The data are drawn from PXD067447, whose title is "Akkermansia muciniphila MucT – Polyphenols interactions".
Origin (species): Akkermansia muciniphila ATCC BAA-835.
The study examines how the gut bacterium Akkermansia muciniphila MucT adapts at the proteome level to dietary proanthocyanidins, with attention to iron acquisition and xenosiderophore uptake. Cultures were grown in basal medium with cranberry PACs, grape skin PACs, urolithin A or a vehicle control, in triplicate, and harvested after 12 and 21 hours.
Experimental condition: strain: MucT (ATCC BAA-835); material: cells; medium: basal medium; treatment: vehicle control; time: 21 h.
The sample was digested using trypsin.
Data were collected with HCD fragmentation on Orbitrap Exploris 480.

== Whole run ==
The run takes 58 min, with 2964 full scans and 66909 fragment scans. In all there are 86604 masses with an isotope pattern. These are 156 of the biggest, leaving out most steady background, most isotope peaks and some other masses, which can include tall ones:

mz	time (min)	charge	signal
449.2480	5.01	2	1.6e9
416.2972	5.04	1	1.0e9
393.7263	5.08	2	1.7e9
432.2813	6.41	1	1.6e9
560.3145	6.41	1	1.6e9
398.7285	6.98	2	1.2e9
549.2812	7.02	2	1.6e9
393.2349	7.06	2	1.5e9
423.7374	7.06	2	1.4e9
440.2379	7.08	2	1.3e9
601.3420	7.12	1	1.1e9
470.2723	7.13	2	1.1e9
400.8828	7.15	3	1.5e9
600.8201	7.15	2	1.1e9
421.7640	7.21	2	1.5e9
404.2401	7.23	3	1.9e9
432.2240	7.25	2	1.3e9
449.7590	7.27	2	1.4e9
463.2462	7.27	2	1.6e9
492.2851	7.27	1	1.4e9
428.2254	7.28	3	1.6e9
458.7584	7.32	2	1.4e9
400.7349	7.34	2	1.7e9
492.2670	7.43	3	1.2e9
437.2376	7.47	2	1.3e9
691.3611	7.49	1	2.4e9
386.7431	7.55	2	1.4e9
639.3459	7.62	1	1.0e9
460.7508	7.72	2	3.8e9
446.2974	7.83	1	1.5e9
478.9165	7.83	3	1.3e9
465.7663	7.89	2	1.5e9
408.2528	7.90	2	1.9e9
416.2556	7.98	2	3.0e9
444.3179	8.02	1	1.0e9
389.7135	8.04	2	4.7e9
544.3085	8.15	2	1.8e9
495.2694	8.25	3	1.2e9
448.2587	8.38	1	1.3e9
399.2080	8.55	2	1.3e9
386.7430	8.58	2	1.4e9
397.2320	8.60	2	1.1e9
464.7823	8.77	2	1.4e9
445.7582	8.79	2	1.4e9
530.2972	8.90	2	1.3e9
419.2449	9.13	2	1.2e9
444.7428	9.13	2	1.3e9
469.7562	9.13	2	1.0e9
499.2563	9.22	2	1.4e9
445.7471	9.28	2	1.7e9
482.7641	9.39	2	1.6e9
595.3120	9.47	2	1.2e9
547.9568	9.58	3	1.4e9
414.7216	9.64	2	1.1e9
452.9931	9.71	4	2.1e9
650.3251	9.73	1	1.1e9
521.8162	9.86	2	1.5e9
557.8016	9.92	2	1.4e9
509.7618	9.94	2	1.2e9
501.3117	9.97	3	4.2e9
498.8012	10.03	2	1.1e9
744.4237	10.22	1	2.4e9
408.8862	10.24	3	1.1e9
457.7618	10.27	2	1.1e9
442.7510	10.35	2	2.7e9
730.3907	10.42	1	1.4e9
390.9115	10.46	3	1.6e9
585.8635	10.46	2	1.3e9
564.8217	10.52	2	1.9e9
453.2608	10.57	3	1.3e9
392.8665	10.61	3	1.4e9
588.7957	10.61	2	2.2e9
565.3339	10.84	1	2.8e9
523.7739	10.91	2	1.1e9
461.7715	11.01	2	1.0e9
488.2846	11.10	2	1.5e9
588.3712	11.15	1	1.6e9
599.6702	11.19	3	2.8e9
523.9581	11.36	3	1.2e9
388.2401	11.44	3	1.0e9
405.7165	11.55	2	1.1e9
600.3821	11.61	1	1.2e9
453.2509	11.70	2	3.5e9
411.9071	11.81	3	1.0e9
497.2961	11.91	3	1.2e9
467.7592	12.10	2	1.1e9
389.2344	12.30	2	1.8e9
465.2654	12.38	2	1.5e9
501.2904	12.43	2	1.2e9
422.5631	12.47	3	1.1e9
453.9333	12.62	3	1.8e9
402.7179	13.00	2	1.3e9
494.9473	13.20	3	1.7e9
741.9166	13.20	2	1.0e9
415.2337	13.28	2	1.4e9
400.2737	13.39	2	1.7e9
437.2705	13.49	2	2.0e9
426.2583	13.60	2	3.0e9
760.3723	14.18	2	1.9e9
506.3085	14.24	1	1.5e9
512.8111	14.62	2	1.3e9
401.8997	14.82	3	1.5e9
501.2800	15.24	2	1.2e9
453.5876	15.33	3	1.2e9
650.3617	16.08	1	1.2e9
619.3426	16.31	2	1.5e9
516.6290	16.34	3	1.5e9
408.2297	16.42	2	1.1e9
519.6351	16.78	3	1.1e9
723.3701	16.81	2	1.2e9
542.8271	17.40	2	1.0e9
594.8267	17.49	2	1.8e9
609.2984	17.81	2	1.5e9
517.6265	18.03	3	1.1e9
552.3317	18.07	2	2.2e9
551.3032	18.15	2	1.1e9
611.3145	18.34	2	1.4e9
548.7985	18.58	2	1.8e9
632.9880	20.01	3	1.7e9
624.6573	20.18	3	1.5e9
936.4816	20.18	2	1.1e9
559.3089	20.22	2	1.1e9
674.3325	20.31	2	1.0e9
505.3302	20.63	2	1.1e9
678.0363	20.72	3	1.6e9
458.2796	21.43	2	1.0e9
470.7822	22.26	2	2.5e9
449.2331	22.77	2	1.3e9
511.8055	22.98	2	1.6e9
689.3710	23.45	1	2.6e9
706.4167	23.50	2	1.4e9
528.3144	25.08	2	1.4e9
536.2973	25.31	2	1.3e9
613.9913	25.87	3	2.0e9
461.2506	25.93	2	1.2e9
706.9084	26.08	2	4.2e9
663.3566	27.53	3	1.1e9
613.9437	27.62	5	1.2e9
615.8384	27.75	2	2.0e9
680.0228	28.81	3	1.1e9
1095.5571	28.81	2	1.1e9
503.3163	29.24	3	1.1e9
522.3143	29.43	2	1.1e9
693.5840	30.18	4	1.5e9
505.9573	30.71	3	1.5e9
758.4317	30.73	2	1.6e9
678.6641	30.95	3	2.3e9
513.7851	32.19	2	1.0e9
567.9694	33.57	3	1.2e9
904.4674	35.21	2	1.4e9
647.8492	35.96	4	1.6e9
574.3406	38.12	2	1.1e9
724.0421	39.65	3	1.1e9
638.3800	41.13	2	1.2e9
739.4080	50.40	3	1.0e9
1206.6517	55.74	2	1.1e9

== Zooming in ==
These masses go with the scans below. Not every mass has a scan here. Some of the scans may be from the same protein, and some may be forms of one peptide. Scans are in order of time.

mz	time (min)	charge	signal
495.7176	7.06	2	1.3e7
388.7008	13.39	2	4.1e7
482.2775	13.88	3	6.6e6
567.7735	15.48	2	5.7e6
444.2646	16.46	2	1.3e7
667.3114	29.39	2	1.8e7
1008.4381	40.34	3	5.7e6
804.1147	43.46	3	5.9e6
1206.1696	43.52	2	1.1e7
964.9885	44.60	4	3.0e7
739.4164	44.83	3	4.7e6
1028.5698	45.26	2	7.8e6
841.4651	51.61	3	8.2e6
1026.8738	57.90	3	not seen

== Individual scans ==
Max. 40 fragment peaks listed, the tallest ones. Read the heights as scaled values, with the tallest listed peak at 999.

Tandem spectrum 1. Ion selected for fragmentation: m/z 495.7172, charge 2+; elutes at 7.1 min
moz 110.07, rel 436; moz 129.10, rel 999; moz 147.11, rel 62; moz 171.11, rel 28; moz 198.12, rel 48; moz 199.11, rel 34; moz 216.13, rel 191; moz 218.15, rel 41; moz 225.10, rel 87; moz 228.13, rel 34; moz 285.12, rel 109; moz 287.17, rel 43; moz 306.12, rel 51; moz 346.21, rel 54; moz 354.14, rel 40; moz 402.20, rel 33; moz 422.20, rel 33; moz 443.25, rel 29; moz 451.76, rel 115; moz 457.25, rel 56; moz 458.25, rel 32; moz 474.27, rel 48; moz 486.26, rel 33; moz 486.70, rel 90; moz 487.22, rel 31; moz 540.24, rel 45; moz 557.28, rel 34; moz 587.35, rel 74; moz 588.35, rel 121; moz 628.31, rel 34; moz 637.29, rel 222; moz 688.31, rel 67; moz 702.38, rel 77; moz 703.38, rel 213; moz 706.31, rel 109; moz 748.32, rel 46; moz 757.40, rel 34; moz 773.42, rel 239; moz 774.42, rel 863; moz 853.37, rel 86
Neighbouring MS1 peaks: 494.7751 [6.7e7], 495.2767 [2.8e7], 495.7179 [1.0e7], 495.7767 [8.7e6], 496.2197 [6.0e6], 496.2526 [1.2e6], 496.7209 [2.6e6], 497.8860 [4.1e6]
Hits:
  HSEPPSAHE (99%)
Assigned peaks: 285.12 is y2, 540.24 is y5, 637.29 is y6, 853.37 is y8, 225.10 is b2, 354.14 is b3, 706.31 is b7, 422.20 is b8(2+), 748.32 is y7-H2O, 688.31 is b7-H2O, 110.07 is imm. H

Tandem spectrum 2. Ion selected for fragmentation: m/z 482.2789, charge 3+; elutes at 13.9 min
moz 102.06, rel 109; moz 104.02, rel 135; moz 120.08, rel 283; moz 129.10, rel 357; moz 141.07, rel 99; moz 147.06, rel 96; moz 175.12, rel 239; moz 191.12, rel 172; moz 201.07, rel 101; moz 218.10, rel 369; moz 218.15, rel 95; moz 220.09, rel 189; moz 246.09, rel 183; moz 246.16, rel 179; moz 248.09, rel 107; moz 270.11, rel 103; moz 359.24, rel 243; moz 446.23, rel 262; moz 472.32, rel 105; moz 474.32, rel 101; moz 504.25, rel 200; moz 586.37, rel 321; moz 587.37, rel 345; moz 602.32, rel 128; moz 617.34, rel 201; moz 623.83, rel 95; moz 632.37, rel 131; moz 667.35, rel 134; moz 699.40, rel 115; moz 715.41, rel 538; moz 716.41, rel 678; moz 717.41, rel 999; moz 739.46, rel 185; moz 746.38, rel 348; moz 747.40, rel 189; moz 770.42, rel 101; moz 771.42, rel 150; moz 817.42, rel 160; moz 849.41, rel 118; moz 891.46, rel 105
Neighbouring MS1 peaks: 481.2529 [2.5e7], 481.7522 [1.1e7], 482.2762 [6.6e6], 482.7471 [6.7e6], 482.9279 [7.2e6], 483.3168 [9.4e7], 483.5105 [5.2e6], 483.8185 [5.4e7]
Hits:
  KLGTANLDTDKIR (90%)
Assigned peaks: 175.12 is y1, 632.37 is y5, 747.40 is y6, 602.32 is y11(2+)
Likely interfering peptide: FAELSQNR/2 at m/z 482.75, with 504.25 is y4, 617.34 is y5, 746.38 is y6, 817.42 is y7

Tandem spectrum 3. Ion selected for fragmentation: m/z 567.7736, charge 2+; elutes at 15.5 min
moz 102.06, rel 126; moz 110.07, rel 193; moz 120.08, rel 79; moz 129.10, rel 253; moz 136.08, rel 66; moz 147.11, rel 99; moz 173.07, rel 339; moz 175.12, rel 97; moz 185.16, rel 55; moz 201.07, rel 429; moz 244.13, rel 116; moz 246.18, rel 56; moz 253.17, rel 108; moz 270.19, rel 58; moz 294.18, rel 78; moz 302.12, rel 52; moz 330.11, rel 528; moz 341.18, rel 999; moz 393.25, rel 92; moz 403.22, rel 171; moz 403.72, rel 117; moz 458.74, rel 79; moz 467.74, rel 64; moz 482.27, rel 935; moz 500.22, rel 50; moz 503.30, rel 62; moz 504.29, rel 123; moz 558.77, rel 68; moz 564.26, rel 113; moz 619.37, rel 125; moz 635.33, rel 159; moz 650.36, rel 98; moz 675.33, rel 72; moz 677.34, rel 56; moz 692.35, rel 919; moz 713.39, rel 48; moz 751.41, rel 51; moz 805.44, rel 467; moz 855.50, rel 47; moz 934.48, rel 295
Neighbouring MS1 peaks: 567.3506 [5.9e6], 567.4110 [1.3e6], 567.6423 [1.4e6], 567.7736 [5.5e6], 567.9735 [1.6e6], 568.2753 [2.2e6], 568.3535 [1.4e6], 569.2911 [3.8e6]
Hits: unknown

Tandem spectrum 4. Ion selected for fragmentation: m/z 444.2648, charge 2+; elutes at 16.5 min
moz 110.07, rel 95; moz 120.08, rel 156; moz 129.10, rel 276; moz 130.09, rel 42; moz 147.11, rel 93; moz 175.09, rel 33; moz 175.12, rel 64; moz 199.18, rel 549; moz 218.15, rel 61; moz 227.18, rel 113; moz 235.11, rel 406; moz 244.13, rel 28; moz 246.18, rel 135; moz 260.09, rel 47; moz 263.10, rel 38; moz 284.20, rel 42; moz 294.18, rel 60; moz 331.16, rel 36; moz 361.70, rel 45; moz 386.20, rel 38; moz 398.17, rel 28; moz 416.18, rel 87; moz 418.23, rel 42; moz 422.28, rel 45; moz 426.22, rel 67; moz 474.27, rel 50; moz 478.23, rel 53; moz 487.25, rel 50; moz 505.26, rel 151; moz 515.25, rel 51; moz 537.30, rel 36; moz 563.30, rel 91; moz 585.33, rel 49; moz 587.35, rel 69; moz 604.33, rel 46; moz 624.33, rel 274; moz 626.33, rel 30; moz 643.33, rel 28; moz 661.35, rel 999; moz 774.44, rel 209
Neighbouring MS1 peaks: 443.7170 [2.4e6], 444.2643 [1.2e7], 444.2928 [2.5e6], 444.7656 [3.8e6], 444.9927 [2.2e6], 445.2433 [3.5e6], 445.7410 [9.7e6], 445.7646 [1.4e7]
Hits:
  IIGVSGDVK (50%)
  ILGVSGDVK (50%)
The sequence fits with Ile and with Leu.
Assigned peaks, assuming the first: 147.11 is y1, 246.18 is y2, 418.23 is y4, 505.26 is y5, 604.33 is y6, 661.35 is y7, 774.44 is y8, 227.18 is b2, 284.20 is b3, 129.10 is y1-H2O, 130.09 is y1-NH3, 487.25 is y5-H2O, 244.13 is y5-H2O(2+), 643.33 is y7-H2O, 624.33 is b7-H2O, 199.18 is a2, 260.09 is int SGD

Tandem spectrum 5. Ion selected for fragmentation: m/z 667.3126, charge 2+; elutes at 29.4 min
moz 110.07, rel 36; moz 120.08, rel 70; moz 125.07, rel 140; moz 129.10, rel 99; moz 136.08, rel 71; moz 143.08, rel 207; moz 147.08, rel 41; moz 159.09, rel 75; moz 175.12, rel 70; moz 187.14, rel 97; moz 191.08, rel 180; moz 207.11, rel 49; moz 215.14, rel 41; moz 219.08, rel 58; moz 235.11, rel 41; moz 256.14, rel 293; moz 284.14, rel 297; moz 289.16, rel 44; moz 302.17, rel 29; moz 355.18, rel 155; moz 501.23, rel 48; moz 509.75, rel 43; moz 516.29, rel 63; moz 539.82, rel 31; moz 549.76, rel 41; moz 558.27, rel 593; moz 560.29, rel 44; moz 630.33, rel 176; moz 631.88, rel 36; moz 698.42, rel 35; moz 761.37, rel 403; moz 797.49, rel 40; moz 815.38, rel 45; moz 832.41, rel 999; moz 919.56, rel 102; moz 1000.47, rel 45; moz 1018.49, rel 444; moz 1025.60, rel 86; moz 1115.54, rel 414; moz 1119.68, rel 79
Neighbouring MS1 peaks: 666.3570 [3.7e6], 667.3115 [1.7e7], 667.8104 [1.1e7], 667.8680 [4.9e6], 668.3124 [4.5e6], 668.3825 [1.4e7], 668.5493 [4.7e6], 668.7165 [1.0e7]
Hits:
  SMPWAMNNINR (99%)
Assigned peaks: 175.12 is y1, 289.16 is y2, 516.29 is y4, 630.33 is y5, 761.37 is y6, 832.41 is y7, 1018.49 is y8, 509.75 is y8(2+), 1115.54 is y9, 558.27 is y9(2+), 219.08 is b2, 815.38 is y7-NH3, 501.23 is y8-NH3(2+), 549.76 is y9-NH3(2+), 191.08 is a2, 256.14 is int PW-CO, 284.14 is int PW, 355.18 is int PWA, 159.09 is imm. W

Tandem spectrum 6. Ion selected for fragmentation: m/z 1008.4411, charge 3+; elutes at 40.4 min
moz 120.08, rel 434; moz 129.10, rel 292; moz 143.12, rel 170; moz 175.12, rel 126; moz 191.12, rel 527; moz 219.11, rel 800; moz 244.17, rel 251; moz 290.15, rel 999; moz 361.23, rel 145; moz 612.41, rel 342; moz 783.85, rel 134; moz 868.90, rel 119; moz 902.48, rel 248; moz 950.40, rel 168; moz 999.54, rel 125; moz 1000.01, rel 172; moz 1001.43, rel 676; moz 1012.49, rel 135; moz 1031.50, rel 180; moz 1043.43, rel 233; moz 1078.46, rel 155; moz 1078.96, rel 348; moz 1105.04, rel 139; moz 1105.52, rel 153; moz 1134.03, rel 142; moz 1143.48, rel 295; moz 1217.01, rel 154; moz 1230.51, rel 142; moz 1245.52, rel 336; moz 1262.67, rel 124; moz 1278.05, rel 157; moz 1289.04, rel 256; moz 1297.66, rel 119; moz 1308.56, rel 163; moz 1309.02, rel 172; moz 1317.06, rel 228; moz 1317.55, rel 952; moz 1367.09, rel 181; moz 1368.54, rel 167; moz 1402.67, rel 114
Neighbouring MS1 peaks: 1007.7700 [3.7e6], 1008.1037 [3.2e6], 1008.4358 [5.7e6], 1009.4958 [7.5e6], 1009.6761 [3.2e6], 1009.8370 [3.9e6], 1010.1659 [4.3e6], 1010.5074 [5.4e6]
Hits: not identified

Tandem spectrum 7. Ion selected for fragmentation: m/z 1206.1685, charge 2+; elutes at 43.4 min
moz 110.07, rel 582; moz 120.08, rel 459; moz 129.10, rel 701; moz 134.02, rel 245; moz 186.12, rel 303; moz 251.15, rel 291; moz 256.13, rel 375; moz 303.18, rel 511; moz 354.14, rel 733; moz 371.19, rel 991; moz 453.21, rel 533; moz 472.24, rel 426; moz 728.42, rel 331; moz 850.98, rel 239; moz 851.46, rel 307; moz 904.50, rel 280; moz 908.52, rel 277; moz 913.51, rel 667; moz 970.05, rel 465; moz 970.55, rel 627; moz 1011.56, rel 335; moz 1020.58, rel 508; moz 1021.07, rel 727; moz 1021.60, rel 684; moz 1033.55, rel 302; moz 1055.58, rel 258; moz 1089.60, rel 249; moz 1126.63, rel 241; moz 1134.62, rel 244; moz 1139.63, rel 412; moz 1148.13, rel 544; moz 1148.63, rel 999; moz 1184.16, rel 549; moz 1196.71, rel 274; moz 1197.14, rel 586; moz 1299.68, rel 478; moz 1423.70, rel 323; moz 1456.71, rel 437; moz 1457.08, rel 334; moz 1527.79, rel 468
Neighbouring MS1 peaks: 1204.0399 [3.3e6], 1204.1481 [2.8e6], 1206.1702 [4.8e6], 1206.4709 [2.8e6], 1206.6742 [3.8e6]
Hits:
  TPRLPETLLYDLDGKLITPSAP via the M+1 peak (90%)
Assigned peaks: 371.19 is y4, 472.24 is y5, 908.52 is b8, 1021.60 is b9, 1299.68 is b11, 1527.79 is b13, 913.51 is b16(2+), 970.05 is b17(2+), 1020.58 is b18(2+), 1148.13 is b21(2+), 256.13 is y3-H2O, 904.50 is b16-H2O(2+), 1011.56 is b18-H2O(2+), 1139.63 is b21-NH3(2+), 1197.14 is p-NH3(2+), 186.12 is int GK, 970.55 is b17(2+)+i, 1148.63 is b21(2+)+i

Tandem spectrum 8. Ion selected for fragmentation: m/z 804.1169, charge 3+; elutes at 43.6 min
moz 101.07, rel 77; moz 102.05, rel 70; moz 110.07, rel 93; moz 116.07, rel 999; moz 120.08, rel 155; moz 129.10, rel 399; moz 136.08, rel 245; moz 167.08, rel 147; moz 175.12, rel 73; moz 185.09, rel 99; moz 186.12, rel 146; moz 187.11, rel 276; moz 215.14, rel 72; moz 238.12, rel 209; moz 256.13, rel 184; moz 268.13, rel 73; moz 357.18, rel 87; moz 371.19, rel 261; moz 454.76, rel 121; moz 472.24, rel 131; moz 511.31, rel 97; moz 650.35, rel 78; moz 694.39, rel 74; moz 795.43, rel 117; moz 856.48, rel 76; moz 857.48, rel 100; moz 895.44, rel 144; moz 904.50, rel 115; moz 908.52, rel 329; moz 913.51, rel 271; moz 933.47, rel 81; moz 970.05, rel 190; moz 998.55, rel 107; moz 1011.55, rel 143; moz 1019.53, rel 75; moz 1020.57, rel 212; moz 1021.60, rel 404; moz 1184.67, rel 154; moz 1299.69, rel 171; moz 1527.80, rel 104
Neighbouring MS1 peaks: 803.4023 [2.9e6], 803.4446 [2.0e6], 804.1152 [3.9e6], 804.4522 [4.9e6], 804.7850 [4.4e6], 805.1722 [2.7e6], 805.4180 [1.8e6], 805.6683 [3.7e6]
Hits:
  TPRLPETLLYDLDGKLITPSAP (99%)
Assigned peaks: 116.07 is y1, 187.11 is y2, 371.19 is y4, 472.24 is y5, 998.55 is y10, 694.39 is b6, 795.43 is b7, 908.52 is b8, 454.76 is b8(2+), 1021.60 is b9, 511.31 is b9(2+), 1184.67 is b10, 1299.69 is b11, 650.35 is b11(2+), 1527.80 is b13, 913.51 is b16(2+), 970.05 is b17(2+), 1020.57 is b18(2+), 256.13 is y3-H2O, 904.50 is b16-H2O(2+), 167.08 is int PS-H2O, 185.09 is int PS, 186.12 is int GK, 215.14 is int TL, 357.18 is int TPSA, 102.05 is imm. E, 136.08 is imm. Y

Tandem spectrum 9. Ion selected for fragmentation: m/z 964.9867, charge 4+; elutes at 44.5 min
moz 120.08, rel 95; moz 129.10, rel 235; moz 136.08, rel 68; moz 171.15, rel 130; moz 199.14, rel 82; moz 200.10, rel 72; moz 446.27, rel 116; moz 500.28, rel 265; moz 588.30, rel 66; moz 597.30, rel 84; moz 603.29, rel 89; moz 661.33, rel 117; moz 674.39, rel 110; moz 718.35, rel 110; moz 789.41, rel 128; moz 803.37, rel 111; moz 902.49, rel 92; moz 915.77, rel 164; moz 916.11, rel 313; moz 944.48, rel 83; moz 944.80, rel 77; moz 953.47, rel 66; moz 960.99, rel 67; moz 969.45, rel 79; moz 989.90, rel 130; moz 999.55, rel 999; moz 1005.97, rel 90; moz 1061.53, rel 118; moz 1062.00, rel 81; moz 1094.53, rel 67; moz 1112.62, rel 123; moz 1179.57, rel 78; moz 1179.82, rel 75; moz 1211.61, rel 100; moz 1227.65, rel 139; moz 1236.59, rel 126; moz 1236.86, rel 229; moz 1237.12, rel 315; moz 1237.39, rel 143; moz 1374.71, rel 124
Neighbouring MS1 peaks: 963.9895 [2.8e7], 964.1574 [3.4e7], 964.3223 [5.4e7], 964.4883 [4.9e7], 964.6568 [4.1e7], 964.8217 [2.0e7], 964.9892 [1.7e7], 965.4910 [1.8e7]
Hits:
  VMRTDAEYKVQNPDGTMGKITFFDIPLDLDSIAR (90%)
Assigned peaks: 446.27 is y4, 674.39 is y6, 789.41 is y7, 902.49 is y8, 999.55 is y9, 500.28 is y9(2+), 1112.62 is y10, 1227.65 is y11, 1374.71 is y12, 1211.61 is y22(2+), 603.29 is b5, 803.37 is b7, 1094.53 is b9, 597.30 is b10(2+), 661.33 is b11(2+), 718.35 is b12(2+), 915.77 is b24(3+), 953.47 is b25(3+), 588.30 is b10-H2O(2+), 120.08 is imm. F, 136.08 is imm. Y, 916.11 is b24(3+)+i

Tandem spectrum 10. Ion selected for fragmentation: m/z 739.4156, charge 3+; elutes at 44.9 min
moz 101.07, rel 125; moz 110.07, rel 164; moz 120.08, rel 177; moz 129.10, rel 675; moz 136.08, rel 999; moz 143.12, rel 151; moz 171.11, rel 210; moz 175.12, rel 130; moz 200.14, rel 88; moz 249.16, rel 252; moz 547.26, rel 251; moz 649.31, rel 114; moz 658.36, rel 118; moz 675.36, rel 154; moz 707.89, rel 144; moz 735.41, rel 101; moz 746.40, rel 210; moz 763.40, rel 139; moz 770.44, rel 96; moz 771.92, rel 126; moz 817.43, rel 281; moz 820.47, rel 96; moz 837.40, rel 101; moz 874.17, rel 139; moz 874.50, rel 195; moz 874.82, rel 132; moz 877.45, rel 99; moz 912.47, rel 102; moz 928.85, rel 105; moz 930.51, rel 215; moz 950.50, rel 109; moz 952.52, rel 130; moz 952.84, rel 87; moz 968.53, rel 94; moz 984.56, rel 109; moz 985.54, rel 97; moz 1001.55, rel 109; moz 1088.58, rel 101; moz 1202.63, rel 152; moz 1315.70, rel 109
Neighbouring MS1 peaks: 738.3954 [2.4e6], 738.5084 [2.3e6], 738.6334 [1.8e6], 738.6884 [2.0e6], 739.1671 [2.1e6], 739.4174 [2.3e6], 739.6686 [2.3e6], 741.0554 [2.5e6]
Hits: no reliable match

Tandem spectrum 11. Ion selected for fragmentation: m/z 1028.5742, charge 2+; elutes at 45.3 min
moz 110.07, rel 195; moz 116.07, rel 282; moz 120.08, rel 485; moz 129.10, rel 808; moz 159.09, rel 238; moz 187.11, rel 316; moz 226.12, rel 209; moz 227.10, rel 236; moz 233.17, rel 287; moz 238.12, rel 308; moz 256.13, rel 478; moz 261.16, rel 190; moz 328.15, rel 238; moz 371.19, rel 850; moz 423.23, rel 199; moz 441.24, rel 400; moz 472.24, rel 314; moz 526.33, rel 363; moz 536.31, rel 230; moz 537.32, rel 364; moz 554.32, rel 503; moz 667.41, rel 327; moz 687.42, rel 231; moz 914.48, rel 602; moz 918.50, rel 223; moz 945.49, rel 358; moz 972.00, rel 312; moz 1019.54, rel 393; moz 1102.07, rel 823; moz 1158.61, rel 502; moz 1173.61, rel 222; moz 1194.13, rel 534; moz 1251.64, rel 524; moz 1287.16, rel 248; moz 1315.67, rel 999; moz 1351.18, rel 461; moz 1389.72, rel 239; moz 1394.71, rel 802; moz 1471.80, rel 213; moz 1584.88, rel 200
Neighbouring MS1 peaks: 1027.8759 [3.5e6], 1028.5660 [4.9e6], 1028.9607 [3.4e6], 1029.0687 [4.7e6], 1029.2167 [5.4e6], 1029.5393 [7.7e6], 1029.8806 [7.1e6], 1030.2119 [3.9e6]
Against scan 8, the neutral mass is about 354.20 Da lighter. The peaks in common include scan 8's y1, y2, y4 and y5. Moved by the same mass: scan 8's b7 to 441.24 (b4 here), b8 to 554.32 (b5 here), b9 to 667.41 (b6 here), b11 to 945.49 (b8 here), b13 to 1173.61 (b10 here).
Hits:
  LPETLLYDLDGKLITPSAP (90%)
Assigned peaks: 116.07 is y1, 187.11 is y2, 371.19 is y4, 472.24 is y5, 1389.72 is y13, 441.24 is b4, 554.32 is b5, 667.41 is b6, 945.49 is b8, 1173.61 is b10, 1471.80 is b13, 1584.88 is b14, 256.13 is y3-H2O, 914.48 is y17-H2O(2+), 423.23 is b4-H2O, 536.31 is b5-H2O, 526.33 is a5, 1019.54 is p-H2O(2+), 328.15 is int PET

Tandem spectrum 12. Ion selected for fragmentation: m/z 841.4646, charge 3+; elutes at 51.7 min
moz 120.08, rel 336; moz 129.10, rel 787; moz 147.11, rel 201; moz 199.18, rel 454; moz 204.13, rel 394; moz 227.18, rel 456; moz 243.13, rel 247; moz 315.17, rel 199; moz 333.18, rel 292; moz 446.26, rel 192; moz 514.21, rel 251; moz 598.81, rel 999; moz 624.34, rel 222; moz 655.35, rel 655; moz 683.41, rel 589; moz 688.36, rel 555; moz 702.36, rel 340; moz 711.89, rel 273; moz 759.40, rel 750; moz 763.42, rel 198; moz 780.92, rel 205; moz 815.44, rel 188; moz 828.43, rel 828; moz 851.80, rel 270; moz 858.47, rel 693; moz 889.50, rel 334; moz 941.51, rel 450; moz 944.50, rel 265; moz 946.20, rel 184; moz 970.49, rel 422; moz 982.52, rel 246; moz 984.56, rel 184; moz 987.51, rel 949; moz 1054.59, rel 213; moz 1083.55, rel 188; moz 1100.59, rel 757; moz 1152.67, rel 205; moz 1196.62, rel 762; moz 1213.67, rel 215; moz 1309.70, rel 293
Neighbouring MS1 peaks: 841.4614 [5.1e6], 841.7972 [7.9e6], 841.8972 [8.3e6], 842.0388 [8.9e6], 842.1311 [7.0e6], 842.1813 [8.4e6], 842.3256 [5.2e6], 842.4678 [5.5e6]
Hits:
  ILEGKAAPSDVDLLIEVANQIEGK (99%)
Assigned peaks: 147.11 is y1, 204.13 is y2, 333.18 is y3, 446.26 is y4, 688.36 is y6, 759.40 is y7, 858.47 is y8, 987.51 is y9, 1100.59 is y10, 1213.67 is y11, 227.18 is b2, 683.41 is b7, 982.52 is b10, 1196.62 is b12, 598.81 is b12(2+), 1309.70 is b13, 655.35 is b13(2+), 711.89 is b14(2+), 129.10 is y1-H2O, 315.17 is y3-H2O, 970.49 is y9-NH3, 199.18 is a2, 243.13 is int LE, 514.21 is int PSDVD

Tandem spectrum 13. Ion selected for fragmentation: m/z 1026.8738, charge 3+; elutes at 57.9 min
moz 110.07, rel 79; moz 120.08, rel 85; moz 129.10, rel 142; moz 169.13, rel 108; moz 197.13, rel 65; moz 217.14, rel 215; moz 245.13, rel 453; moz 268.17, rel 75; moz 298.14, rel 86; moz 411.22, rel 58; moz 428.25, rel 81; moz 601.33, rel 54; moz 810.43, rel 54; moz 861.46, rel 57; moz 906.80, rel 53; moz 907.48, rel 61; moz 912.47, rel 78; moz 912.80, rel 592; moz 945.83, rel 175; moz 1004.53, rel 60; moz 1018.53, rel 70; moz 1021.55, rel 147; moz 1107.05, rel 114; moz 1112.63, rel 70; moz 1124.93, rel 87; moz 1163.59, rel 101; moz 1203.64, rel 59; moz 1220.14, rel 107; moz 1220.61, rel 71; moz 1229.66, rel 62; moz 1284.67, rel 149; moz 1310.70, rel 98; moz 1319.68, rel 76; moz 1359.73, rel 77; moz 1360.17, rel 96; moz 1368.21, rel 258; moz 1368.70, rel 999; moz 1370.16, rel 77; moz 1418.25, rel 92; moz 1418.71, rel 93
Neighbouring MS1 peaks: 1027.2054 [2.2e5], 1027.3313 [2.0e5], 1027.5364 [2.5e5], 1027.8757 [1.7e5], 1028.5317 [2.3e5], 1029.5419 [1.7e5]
Hits: not identified

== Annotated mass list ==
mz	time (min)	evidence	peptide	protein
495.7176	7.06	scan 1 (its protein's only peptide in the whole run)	HSEPPSAHE	Uncharacterized protein (B2UKM7) (rests on one peptide)
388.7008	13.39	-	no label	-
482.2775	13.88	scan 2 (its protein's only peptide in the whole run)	KLGTANLDTDKIR	Transglutaminase-like domain-containing protein (B2URL6) (rests on one peptide)
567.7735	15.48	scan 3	no label	-
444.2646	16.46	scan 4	IIGVSGDVK (I or L uncertain)	NADH dehydrogenase (Quinone) (B2ULY8)
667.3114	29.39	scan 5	SMPWAMNNINR	NADH dehydrogenase (Quinone) (B2ULY8)
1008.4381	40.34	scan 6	no label	-
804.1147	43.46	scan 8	TPRLPETLLYDLDGKLITPSAP	Uncharacterized protein (B2UQE9)
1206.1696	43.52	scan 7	TPRLPETLLYDLDGKLITPSAP via the M+1 peak	Uncharacterized protein (B2UQE9)
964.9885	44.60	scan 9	VMRTDAEYKVQNPDGTMGKITFFDIPLDLDSIAR	NADH dehydrogenase (Quinone) (B2ULY8)
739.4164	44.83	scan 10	no label	-
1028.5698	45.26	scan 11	LPETLLYDLDGKLITPSAP	Uncharacterized protein (B2UQE9)
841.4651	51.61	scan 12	ILEGKAAPSDVDLLIEVANQIEGK	NADH dehydrogenase (Quinone) (B2ULY8)
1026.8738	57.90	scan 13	no label	-

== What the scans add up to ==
- Scans 4, 5, 9 and 12: 4 peptides of NADH dehydrogenase (Quinone) (Amuc_1612, B2ULY8). These scans cover residues 254-262, 305-338, 356-366 and 393-416 of its 466 residues.
- Scans 7, 8 and 11: 2 peptides of Uncharacterized protein (Amuc_0851, B2UQE9). These scans cover residues 86-107 of its 107 residues.